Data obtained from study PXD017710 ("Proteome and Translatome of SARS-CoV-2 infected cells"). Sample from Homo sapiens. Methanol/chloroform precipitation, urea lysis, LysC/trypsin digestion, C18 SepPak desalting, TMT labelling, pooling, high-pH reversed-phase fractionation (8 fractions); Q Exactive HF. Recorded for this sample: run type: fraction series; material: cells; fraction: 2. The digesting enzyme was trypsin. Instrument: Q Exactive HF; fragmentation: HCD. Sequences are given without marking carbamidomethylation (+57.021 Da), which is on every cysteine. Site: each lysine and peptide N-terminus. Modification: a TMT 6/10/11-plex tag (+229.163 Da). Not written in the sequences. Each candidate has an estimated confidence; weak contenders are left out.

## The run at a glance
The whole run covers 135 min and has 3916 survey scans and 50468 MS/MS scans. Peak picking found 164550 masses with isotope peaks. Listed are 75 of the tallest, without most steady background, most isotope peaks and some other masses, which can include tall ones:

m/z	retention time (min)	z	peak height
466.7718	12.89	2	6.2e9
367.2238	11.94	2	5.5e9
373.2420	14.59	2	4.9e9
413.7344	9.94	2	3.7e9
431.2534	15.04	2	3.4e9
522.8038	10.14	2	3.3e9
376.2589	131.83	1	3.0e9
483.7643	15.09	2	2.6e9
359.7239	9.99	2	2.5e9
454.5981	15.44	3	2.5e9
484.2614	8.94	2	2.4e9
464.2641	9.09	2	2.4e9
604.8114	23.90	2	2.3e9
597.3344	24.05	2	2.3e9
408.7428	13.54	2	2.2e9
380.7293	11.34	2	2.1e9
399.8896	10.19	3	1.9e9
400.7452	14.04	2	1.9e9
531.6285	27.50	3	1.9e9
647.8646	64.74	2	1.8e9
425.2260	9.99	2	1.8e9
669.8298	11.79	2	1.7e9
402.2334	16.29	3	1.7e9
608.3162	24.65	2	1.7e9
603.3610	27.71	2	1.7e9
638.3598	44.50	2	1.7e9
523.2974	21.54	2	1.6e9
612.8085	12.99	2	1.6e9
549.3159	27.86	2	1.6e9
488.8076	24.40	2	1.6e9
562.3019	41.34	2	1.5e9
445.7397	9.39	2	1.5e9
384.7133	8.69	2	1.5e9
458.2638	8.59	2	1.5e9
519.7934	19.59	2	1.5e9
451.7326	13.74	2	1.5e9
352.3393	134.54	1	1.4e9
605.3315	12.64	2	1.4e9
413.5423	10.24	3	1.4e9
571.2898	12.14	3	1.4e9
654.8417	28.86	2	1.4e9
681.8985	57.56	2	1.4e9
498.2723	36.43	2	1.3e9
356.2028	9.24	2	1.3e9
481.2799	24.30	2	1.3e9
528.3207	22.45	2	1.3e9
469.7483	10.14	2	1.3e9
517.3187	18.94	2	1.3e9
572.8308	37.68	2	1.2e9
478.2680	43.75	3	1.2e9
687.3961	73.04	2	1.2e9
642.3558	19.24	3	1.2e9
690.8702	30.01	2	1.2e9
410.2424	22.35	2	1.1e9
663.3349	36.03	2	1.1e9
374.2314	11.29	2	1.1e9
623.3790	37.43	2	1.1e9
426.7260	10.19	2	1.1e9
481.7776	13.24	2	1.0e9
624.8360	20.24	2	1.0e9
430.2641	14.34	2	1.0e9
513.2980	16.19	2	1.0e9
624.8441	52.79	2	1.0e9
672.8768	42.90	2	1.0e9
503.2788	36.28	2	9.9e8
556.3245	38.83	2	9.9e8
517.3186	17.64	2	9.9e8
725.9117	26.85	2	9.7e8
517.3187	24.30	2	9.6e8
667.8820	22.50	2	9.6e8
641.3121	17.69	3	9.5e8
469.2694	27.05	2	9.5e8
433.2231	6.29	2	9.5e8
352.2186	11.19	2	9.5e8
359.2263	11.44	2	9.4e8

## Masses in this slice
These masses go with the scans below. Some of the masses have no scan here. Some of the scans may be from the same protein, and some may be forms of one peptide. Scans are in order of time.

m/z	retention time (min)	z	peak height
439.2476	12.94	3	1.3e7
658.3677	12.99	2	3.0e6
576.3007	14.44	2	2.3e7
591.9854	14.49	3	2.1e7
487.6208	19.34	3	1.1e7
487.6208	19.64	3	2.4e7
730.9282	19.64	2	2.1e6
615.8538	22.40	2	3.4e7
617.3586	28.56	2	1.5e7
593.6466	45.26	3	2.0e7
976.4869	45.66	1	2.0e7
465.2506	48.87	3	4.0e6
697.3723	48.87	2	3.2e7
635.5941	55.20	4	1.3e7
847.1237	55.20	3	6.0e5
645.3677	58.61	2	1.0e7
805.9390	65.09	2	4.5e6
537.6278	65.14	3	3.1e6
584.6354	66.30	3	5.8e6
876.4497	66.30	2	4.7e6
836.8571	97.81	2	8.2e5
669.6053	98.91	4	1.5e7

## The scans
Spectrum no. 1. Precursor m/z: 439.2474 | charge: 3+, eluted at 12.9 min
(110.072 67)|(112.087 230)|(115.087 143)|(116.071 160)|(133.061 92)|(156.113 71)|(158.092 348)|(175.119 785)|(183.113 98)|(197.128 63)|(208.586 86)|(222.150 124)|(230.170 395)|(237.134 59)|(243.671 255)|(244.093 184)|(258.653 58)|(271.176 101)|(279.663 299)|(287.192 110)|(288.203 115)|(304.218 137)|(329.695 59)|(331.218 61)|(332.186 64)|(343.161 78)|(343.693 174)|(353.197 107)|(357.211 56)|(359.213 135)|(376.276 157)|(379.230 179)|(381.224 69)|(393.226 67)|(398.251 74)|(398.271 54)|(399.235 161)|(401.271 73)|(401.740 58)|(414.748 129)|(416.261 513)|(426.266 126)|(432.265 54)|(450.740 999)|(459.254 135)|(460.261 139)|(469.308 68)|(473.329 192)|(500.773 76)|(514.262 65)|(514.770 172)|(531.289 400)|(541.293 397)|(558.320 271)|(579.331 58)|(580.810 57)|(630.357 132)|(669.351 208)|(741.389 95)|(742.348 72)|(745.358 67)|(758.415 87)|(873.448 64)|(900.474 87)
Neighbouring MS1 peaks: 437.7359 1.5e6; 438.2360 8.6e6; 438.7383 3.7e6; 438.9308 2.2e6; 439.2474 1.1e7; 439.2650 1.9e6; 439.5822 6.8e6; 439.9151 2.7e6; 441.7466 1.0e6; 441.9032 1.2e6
Ranking: {"GRDQVDQLR": 0.99}
From: Cingulin (CGN, Q9P2M7)
Matched peaks: immonium R-NH3 (112.087); y1-NH3 (158.092); y1 (175.119); b2++ (222.150); cleaved tag (230.170); DQ internal (244.093); y2-NH3 (271.176); b3++ (279.663); b1 (287.192); y2 (288.203); DQV internal (343.161); b4++ (343.693); b5++ (393.226); y3-H2O (398.251); y3-NH3 (399.235); y3 (416.261); b2-NH3 (426.266); b6++ (450.740); y4-NH3 (514.262); b7++ (514.770); y4 (531.289); b3-NH3 (541.293); b3 (558.320); y5 (630.357); b4-NH3 (669.351); y6-NH3 (741.389); y6 (758.415); y7 (873.448); b6 (900.474)

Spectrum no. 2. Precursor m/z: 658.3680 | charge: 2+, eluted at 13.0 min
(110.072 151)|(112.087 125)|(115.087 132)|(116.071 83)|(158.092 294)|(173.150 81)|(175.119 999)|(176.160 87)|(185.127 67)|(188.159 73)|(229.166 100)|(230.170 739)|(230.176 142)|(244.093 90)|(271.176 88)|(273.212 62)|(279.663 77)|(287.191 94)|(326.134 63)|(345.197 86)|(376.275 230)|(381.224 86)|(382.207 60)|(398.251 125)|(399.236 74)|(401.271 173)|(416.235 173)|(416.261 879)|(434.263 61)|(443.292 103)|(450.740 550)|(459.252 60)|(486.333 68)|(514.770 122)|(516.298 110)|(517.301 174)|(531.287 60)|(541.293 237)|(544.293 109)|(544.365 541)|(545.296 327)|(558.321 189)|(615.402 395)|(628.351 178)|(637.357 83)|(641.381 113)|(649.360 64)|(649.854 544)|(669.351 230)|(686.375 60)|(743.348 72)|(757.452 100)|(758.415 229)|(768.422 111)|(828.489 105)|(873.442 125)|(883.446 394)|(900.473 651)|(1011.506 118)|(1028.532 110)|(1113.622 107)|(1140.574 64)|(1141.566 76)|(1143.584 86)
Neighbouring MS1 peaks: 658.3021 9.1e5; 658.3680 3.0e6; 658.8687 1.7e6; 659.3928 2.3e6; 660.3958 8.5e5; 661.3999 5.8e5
Same neutral mass as scan 1, in a different charge state and at about the same time. Shared peaks include that scan's b6, b6++, b7++, y1, y3, y4, y6 and y7.
Ranking: {"GRDQVDQLR": 0.99}
From: Cingulin (CGN, Q9P2M7)
Matched peaks: immonium R-NH3 (112.087); y1-NH3 (158.092); y1 (175.119); cleaved tag (230.170); DQ internal (244.093); y2-NH3 (271.176); b1 (287.191); y3-H2O (398.251); y3-NH3 (399.236); y3 (416.261); b2 (443.292); b6++ (450.740); b7++ (514.770); y4 (531.287); b3-NH3 (541.293); b3 (558.321); precursor-H2O++ (649.360); precursor-NH3++ (649.854); b4-NH3 (669.351); b4 (686.375); y6 (758.415); b5-NH3 (768.422); y7 (873.442); b6-NH3 (883.446); b6 (900.473); b7-NH3 (1011.506); b7 (1028.532)

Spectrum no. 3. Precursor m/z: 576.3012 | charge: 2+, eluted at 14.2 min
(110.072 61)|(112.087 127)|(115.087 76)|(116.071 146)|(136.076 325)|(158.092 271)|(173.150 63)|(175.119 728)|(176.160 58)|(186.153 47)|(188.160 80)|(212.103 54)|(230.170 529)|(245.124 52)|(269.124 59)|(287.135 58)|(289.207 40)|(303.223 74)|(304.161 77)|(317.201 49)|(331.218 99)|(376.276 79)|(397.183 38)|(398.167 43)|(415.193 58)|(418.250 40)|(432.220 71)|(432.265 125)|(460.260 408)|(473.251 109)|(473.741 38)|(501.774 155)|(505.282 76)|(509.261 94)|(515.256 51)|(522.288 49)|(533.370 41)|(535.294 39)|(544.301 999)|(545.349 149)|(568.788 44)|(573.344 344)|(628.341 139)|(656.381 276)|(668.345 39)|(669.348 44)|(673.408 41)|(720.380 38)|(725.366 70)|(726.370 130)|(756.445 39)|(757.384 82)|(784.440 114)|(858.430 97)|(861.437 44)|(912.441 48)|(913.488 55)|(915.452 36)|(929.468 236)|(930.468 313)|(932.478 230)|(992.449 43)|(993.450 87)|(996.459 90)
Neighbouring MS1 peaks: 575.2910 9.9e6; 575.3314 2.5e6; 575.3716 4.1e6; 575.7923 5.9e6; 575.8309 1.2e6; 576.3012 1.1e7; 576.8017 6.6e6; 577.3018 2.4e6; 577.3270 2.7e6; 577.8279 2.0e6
Ranking: {"TELM(ox)QER": 0.99}
From: Cingulin (CGN, Q9P2M7)
Matched peaks: immonium R-NH3 (112.087); y1-NH3 (158.092); y1 (175.119); cleaved tag (230.170); y2-NH3 (287.135); a1 (303.223); y2 (304.161); b1 (331.218); y3-NH3 (415.193); y3 (432.220); a2 (432.265); b2 (460.260); y4-CH4SO (515.256); precursor-CH4SO++ (544.301); a3 (545.349); b3 (573.344); y5-CH4SO (628.341); b4-CH4SO (656.381); b4 (720.380); y6-CH4SO (757.384); b5-CH4SO (784.440); b6-CH4SO (913.488)

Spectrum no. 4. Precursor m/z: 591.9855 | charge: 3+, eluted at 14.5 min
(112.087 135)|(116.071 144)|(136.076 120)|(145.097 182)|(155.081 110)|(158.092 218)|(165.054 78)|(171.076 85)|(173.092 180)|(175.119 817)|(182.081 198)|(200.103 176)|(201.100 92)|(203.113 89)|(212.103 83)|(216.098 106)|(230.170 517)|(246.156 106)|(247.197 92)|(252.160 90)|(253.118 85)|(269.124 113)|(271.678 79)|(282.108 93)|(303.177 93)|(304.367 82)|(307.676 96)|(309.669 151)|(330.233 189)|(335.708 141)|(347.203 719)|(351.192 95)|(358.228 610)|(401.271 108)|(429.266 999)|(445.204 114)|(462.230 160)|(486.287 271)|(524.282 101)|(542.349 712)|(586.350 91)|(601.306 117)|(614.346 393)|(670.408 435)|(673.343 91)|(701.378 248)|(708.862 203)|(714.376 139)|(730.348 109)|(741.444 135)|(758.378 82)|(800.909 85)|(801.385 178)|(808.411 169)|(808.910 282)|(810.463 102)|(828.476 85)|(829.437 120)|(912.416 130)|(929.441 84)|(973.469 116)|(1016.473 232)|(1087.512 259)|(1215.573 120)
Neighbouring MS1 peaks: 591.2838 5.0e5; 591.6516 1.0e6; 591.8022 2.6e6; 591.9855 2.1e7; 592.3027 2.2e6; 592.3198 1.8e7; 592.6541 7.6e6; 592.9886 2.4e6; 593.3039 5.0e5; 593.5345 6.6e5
Ranking: {"QALQASQAERDTAR": 0.99}
From: Cingulin (CGN, Q9P2M7)
Matched peaks: immonium R-NH3 (112.087); TA-CO internal (145.097); TA-H2O internal (155.081); y1-NH3 (158.092); TA internal (173.092); y1 (175.119); QA internal (200.103); SQ internal (216.098); cleaved tag (230.170); y2 (246.156); y5++ (309.669); a1 (330.233); y3 (347.203); b1 (358.228); a2 (401.271); b2 (429.266); y4-NH3 (445.204); y4 (462.230); b3 (542.349); y5-NH3 (601.306); b4 (670.408); y12++ (673.343); y13++ (708.862); b11++ (714.376); y6-NH3 (730.348); b5 (741.444); y7-NH3 (801.385); b6-H2O (810.463); b6 (828.476); y8-NH3 (929.441); y9-NH3 (1016.473); y10-NH3 (1087.512); y11-NH3 (1215.573)

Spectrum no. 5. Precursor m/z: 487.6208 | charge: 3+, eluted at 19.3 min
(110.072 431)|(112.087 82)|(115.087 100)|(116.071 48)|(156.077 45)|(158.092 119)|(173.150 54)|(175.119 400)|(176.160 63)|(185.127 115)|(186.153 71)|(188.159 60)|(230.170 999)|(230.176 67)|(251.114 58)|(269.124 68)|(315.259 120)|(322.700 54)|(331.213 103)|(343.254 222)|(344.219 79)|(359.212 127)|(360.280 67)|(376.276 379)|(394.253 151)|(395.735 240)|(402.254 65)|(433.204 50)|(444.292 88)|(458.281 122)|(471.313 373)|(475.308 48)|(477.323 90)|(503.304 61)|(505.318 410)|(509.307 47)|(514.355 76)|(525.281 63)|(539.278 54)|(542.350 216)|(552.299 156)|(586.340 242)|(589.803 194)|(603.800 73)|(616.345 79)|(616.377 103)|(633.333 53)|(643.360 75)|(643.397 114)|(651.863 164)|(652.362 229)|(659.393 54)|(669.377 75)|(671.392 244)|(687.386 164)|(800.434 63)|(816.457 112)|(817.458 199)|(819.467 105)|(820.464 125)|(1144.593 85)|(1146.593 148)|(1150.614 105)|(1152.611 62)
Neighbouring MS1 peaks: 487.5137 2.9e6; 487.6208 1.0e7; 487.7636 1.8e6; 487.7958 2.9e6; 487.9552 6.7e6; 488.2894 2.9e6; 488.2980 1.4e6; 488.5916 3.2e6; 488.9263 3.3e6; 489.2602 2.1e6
Ranking: {"LQAEEREK": 0.99}
From: Cingulin (CGN, Q9P2M7)
Matched peaks: immonium R-NH3 (112.087); cleaved tag (230.170); a1 (315.259); y3-NH3++ (322.700); y3++ (331.213); b1 (343.254); y1 (376.276); y4++ (395.735); b2 (471.313); y2 (505.318); a3 (514.355); b3 (542.350); a4 (643.397); b4 (671.392); b5 (800.434)

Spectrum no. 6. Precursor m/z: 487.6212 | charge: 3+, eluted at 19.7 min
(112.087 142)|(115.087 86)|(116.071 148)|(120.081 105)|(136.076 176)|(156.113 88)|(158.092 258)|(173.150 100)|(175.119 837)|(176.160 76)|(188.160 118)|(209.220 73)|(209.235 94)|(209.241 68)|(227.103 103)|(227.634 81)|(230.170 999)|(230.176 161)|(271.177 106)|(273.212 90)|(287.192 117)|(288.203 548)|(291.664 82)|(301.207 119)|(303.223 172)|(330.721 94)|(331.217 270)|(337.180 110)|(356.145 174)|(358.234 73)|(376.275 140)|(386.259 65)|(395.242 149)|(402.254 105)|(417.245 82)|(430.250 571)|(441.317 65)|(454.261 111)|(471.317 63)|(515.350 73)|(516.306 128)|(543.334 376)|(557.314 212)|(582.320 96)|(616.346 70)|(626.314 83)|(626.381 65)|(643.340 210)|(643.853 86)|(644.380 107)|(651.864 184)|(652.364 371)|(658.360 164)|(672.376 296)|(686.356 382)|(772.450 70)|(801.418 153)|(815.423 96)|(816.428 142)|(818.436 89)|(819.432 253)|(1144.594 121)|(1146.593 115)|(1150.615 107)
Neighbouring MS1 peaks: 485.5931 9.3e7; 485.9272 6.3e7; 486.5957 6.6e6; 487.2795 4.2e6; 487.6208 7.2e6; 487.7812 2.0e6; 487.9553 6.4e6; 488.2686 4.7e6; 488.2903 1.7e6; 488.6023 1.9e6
Ranking: {"AELEEQKR": 0.99}
From: Cingulin (CGN, Q9P2M7)
Matched peaks: immonium R-NH3 (112.087); y1-NH3 (158.092); y1 (175.119); cleaved tag (230.170); a1 (273.212); b1 (301.207); y3++ (330.721); y4++ (395.242); a2 (402.254); b2 (430.250); y2-NH3 (515.350); y6++ (516.306); b3 (543.334); a4 (644.380); b4 (672.376); y4-NH3 (772.450); b5 (801.418)

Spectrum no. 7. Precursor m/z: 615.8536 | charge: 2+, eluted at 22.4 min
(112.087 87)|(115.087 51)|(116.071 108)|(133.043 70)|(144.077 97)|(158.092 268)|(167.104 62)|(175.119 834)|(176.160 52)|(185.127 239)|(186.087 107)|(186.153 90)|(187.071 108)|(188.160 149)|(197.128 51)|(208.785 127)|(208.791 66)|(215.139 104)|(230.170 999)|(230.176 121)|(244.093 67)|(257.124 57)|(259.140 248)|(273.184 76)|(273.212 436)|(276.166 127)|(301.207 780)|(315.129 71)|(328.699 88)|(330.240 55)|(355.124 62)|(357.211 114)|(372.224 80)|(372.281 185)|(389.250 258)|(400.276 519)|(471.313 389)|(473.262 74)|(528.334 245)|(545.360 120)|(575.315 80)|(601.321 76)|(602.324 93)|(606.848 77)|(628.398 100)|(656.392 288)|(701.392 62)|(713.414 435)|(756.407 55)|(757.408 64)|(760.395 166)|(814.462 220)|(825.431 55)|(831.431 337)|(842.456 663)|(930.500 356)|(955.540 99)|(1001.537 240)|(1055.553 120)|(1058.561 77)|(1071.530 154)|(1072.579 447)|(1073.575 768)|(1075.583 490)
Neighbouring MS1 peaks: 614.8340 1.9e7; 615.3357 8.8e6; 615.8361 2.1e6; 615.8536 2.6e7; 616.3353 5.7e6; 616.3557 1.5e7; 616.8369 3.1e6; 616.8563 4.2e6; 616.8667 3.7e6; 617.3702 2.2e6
Ranking: {"AVAGQGELTR": 0.99}
From: Cingulin (CGN, Q9P2M7)
Matched peaks: immonium R-NH3 (112.087); y1-NH3 (158.092); y1 (175.119); GQ internal (186.087); GE internal (187.071); LT-H2O internal (197.128); LT internal (215.139); cleaved tag (230.170); AGQ internal (257.124); y2-NH3 (259.140); a1 (273.212); y2 (276.166); b1 (301.207); QGE internal (315.129); y3-NH3 (372.224); a2 (372.281); y3 (389.250); b2 (400.276); b3 (471.313); b4 (528.334); y5 (575.315); precursor-H2O++ (606.848); a5 (628.398); b5 (656.392); b6 (713.414); y7 (760.395); a7 (814.462); b7-NH3 (825.431); y8 (831.431); b7 (842.456); y9 (930.500); b8 (955.540)

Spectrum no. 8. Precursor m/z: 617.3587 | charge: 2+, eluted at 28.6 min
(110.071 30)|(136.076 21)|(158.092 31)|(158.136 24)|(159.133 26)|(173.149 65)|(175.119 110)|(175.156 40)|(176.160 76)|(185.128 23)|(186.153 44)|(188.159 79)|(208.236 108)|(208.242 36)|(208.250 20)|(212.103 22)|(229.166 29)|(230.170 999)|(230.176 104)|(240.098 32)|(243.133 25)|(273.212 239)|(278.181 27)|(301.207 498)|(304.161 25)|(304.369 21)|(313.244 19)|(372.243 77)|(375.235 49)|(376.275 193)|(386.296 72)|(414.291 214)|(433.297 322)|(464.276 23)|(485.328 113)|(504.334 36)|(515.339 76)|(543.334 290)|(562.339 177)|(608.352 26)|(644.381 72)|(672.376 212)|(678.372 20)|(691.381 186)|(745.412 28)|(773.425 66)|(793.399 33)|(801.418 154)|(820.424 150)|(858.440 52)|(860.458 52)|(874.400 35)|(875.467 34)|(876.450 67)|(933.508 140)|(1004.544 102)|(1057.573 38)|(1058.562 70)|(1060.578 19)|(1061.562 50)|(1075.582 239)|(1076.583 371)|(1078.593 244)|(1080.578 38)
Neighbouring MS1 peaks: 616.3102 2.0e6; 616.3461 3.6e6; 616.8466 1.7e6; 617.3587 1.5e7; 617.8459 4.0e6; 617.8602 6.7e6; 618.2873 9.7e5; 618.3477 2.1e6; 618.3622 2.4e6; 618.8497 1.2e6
Ranking: {"ALEEEGK": 0.99}
From: Cingulin (CGN, Q9P2M7)
Matched peaks: cleaved tag (230.170); LE internal (243.133); a1 (273.212); b1 (301.207); y1 (376.275); a2 (386.296); b2 (414.291); y2 (433.297); a3 (515.339); b3 (543.334); y3 (562.339); precursor-H2O++ (608.352); a4 (644.381); b4 (672.376); y4 (691.381); a5 (773.425); b5 (801.418); y5 (820.424); b6 (858.440); y6 (933.508)

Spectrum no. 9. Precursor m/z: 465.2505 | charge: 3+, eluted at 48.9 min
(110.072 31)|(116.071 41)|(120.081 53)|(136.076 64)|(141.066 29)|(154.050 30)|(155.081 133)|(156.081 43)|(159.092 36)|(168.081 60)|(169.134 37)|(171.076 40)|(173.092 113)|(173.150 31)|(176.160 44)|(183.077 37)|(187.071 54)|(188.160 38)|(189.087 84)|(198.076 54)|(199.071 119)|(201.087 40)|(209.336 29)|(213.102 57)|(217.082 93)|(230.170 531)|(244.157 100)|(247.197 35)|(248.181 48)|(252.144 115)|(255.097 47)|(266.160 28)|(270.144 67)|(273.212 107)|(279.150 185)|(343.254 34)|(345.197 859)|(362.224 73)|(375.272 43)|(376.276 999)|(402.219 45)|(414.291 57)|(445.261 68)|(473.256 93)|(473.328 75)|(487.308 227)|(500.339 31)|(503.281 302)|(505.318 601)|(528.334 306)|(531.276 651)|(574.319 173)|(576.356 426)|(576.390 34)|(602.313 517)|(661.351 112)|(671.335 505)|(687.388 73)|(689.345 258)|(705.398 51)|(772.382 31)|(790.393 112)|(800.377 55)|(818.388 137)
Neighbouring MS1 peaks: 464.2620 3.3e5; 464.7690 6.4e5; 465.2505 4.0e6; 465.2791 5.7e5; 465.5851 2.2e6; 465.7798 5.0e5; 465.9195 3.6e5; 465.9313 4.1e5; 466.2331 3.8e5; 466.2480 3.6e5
Ranking: {"DWASEAEK": 0.99}
From: Cingulin (CGN, Q9P2M7)
Matched peaks: immonium W (159.092); EA-CO internal (173.092); EA-H2O internal (183.077); SE-CO internal (189.087); SE-H2O internal (199.071); EA internal (201.087); SE internal (217.082); cleaved tag (230.170); y2-H2O++ (244.157); b1 (345.197); y1 (376.276); y2-H2O (487.308); a2 (503.281); y2 (505.318); b2 (531.276); a3 (574.319); y3 (576.356); b3 (602.313); a4 (661.351); b4-H2O (671.335); y4-H2O (687.388); b4 (689.345); y4 (705.398); a5 (790.393); b5-H2O (800.377); b5 (818.388)

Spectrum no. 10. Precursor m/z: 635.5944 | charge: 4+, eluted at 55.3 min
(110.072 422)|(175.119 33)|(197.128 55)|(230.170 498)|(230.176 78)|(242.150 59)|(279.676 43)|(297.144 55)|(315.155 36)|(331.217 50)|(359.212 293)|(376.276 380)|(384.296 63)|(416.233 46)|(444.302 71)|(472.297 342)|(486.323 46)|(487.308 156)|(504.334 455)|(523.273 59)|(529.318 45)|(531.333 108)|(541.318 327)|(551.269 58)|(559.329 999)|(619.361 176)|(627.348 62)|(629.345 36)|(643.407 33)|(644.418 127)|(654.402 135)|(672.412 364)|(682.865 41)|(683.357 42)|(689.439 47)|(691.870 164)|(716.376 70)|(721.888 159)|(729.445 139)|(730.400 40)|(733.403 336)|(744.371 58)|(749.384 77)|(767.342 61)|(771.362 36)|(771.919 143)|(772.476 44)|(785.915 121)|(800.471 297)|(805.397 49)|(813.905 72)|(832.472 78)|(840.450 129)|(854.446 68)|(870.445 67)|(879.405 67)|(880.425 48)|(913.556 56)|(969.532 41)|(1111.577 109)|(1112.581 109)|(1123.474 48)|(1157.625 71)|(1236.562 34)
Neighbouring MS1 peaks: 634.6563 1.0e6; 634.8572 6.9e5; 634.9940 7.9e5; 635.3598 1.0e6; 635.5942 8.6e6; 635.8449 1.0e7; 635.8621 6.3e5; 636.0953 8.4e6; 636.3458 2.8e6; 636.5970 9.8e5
Ranking: {"ELSIQIEDERQHVNDQK": 0.99}
From: Cingulin (CGN, Q9P2M7)
Matched peaks: immonium H (110.072); cleaved tag (230.170); IQ internal (242.150); a1 (331.217); b1 (359.212); y1 (376.276); a2 (444.302); b2 (472.297); y2-H2O (486.323); y2-NH3 (487.308); y2 (504.334); a3 (531.333); b3-H2O (541.318); ERQH internal (551.269); b3 (559.329); y3 (619.361); y8++ (627.348); a4 (644.418); b4-H2O (654.402); b4 (672.412); y9-H2O++ (682.865); y9-NH3++ (683.357); y9++ (691.870); y4-NH3 (716.376); b10++ (721.888); y4 (733.403); y10++ (749.384); a5 (772.476); b11++ (785.915); b5 (800.471); y11-NH3++ (805.397); y11++ (813.905); y5 (832.472); b12++ (854.446); y12++ (870.445); b6 (913.556); y6 (969.532); b8 (1157.625)

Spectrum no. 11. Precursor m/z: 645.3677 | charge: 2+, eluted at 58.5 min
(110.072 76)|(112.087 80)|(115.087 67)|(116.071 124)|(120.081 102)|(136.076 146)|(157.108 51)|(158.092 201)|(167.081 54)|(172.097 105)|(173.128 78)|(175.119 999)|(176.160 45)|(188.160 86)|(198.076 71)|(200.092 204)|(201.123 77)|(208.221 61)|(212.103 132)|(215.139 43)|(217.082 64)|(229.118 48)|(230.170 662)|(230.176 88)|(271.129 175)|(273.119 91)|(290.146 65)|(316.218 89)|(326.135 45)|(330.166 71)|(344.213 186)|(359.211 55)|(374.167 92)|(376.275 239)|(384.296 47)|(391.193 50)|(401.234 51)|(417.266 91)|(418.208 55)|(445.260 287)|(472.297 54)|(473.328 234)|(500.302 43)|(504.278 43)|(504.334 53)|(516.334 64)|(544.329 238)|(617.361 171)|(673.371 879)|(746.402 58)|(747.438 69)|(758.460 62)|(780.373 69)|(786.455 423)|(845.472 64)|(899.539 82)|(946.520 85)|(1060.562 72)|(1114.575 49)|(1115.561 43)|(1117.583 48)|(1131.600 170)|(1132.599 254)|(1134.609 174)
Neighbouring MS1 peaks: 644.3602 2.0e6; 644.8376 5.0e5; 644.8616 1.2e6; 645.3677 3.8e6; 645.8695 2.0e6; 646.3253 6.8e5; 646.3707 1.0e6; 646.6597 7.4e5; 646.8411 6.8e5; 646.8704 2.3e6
Ranking: {"NTVELLTDR": 0.99}
From: Cingulin (CGN, Q9P2M7)
Matched peaks: immonium R-NH3 (112.087); y1-H2O (157.108); y1-NH3 (158.092); TV-CO internal (173.128); y1 (175.119); TV internal (201.123); LT internal (215.139); TD internal (217.082); VE internal (229.118); cleaved tag (230.170); y2-NH3 (273.119); y2 (290.146); a1 (316.218); TVE internal (330.166); b1 (344.213); y3-NH3 (374.167); y3 (391.193); a2 (417.266); b2 (445.260); y4 (504.278); a3 (516.334); b3 (544.329); y5 (617.361); b4 (673.371); y6 (746.402); a5 (758.460); b5 (786.455); y7 (845.472); b6 (899.539); y8 (946.520)

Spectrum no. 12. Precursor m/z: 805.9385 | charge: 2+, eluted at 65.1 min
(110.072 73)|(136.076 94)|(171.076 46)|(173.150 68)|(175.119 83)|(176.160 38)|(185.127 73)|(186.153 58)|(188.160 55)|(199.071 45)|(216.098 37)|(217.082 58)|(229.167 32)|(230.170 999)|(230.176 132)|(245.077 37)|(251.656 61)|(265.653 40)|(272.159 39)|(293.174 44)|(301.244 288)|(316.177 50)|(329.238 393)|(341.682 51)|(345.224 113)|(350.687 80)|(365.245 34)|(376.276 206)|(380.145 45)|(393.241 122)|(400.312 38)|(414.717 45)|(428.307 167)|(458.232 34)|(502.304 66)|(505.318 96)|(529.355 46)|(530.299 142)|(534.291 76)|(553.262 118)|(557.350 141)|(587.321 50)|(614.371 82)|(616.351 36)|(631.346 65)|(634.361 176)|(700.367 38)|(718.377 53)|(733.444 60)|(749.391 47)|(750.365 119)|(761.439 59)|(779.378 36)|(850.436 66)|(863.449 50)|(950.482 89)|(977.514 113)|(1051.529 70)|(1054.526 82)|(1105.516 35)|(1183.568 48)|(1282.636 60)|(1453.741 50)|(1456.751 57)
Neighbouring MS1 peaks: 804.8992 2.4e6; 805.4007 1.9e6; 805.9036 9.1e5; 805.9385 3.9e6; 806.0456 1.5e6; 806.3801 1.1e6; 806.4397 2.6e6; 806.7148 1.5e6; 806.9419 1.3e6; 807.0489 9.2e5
Ranking: {"VVEGFTDEEK": 0.99}
From: Ubiquitin-protein ligase E3C (UBE3C, Q15386)
Matched peaks: cleaved tag (230.170); a1 (301.244); b1 (329.238); y1 (376.276); a2 (400.312); b2 (428.307); y2 (505.318); a3 (529.355); b3 (557.350); b4 (614.371); y3-H2O (616.351); y3 (634.361); a5 (733.444); y4 (749.391); b5 (761.439); y5 (850.436); b7 (977.514); y7 (1054.526); y8 (1183.568); y9 (1282.636)

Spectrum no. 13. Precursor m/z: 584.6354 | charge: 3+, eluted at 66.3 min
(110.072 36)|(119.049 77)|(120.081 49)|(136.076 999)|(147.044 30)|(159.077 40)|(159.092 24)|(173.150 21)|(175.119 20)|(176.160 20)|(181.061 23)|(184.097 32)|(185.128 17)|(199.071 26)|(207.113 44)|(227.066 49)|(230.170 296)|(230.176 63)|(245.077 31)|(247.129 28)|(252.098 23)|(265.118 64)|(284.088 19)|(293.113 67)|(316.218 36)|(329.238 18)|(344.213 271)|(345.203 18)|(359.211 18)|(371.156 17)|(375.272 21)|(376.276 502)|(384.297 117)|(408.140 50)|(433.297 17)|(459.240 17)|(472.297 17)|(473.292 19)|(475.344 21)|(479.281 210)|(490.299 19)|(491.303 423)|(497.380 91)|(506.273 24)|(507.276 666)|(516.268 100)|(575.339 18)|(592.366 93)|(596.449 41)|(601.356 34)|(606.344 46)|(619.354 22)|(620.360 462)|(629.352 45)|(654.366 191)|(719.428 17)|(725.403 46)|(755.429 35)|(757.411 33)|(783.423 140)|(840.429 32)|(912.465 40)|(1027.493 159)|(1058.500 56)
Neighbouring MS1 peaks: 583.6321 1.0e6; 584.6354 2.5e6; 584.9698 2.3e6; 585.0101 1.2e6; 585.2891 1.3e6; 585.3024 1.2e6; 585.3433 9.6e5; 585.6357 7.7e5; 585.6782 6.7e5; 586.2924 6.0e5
Ranking: {"NYIYEDAYDK": 0.99}
From: Ubiquitin-protein ligase E3C (UBE3C, Q15386)
Matched peaks: immonium Y (136.076); ED-H2O internal (227.066); cleaved tag (230.170); ED internal (245.077); YE-CO internal (265.118); YE internal (293.113); a1 (316.218); b1 (344.213); y1 (376.276); YED internal (408.140); y2-H2O (473.292); a2 (479.281); y2 (491.303); b2 (507.276); a3 (592.366); b3 (620.360); y3 (654.366); y4 (725.403); a4 (755.429); b4 (783.423); y5 (840.429); b5 (912.465); b6 (1027.493)

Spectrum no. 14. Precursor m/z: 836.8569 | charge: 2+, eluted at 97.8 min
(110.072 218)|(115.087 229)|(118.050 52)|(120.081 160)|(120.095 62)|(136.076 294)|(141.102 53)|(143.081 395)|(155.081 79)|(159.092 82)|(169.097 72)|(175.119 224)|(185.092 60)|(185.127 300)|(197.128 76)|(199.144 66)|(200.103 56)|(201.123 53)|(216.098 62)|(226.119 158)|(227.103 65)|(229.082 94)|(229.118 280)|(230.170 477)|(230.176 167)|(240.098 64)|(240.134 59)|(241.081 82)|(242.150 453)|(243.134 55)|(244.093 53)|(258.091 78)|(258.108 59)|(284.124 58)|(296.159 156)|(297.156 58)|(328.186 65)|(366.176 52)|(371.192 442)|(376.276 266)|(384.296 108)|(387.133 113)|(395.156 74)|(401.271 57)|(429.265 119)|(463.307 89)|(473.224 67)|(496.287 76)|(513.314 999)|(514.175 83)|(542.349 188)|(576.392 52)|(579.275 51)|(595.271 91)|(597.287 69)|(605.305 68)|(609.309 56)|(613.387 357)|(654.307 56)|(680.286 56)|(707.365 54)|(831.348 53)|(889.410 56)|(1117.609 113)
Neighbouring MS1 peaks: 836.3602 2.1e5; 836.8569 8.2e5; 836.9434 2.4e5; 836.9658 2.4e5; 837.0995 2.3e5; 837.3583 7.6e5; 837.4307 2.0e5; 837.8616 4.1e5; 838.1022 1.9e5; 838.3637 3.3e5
Ranking: no reliable match

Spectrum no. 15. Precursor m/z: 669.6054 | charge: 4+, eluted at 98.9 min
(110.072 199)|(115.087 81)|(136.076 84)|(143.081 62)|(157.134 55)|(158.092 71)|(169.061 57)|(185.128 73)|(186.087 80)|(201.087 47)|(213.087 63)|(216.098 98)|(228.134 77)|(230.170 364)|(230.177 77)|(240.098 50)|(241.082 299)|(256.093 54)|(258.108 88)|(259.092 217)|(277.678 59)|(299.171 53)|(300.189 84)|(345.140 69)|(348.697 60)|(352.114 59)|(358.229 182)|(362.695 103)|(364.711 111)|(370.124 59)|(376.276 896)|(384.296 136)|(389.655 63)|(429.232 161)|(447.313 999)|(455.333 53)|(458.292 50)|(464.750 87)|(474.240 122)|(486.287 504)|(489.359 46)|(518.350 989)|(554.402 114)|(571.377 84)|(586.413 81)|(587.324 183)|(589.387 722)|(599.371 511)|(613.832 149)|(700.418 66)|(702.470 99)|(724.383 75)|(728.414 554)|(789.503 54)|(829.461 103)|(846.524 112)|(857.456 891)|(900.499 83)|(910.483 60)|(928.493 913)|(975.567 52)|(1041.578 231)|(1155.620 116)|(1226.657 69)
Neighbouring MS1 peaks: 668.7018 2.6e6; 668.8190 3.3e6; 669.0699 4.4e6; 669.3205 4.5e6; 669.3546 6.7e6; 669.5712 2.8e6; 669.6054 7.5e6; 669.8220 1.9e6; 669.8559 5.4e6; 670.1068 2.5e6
Ranking: {"QQLEEALNASQEEEGSLAAAK isolated at M+1": 0.99}
From: Cingulin (CGN, Q9P2M7)
Matched peaks: AA-CO internal (115.087); AA internal (143.081); AL-CO internal (157.134); NA-CO internal (158.092); AL internal (185.128); NA internal (186.087); EA internal (201.087); SQ internal (216.098); LN internal (228.134); cleaved tag (230.170); QE-H2O internal (240.098); EE-H2O internal (241.082); QE internal (258.108); EE internal (259.092); ALN internal (299.171); SQE internal (345.140); b1 (358.229); y1 (376.276); y2 (447.313); a2 (458.292); b2 (486.287); y3 (518.350); a3 (571.377); y4 (589.387); b3 (599.371); a4 (700.418); y5 (702.470); b4 (728.414); y6 (789.503); a5 (829.461); y7 (846.524); b5 (857.456); a6 (900.499); b6-H2O (910.483); b6 (928.493); y8 (975.567); b7 (1041.578); b8 (1155.620); b9 (1226.657)

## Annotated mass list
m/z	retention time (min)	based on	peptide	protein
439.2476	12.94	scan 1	GRDQVDQLR	CGN
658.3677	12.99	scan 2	GRDQVDQLR	CGN
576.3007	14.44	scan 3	TELM(ox)QER	CGN
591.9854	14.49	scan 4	QALQASQAERDTAR	CGN
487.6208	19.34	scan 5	LQAEEREK	CGN
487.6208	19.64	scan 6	AELEEQKR	CGN
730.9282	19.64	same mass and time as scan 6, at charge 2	AELEEQKR	CGN
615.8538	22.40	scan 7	AVAGQGELTR	CGN
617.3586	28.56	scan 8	ALEEEGK	CGN
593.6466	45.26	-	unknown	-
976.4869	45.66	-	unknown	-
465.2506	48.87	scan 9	DWASEAEK	CGN
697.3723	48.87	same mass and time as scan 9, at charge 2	DWASEAEK	CGN
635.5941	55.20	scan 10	ELSIQIEDERQHVNDQK	CGN
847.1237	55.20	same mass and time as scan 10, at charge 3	ELSIQIEDERQHVNDQK	CGN
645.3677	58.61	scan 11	NTVELLTDR	CGN
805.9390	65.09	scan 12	VVEGFTDEEK	UBE3C
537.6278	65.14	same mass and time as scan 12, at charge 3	VVEGFTDEEK	UBE3C
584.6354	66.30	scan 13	NYIYEDAYDK	UBE3C
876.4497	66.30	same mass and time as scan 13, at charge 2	NYIYEDAYDK	UBE3C
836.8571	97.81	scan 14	unknown	-
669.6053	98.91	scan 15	QQLEEALNASQEEEGSLAAAK isolated at M+1	CGN

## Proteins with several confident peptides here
- Scans 1, 2, 3, 4, 5, 6, 7, 8, 9, 10, 11 and 15: 11 peptides of Cingulin (CGN, Q9P2M7). These scans cover residues 357-366, 775-795, 822-828, 838-845, 896-903, 920-933, 983-991, 995-1010, 1061-1068 and 1084-1100 of its 1203 residues.
- Scans 12 and 13: 2 peptides of Ubiquitin-protein ligase E3C (UBE3C, Q15386). These scans cover residues 730-739 and 999-1008 of its 1083 residues.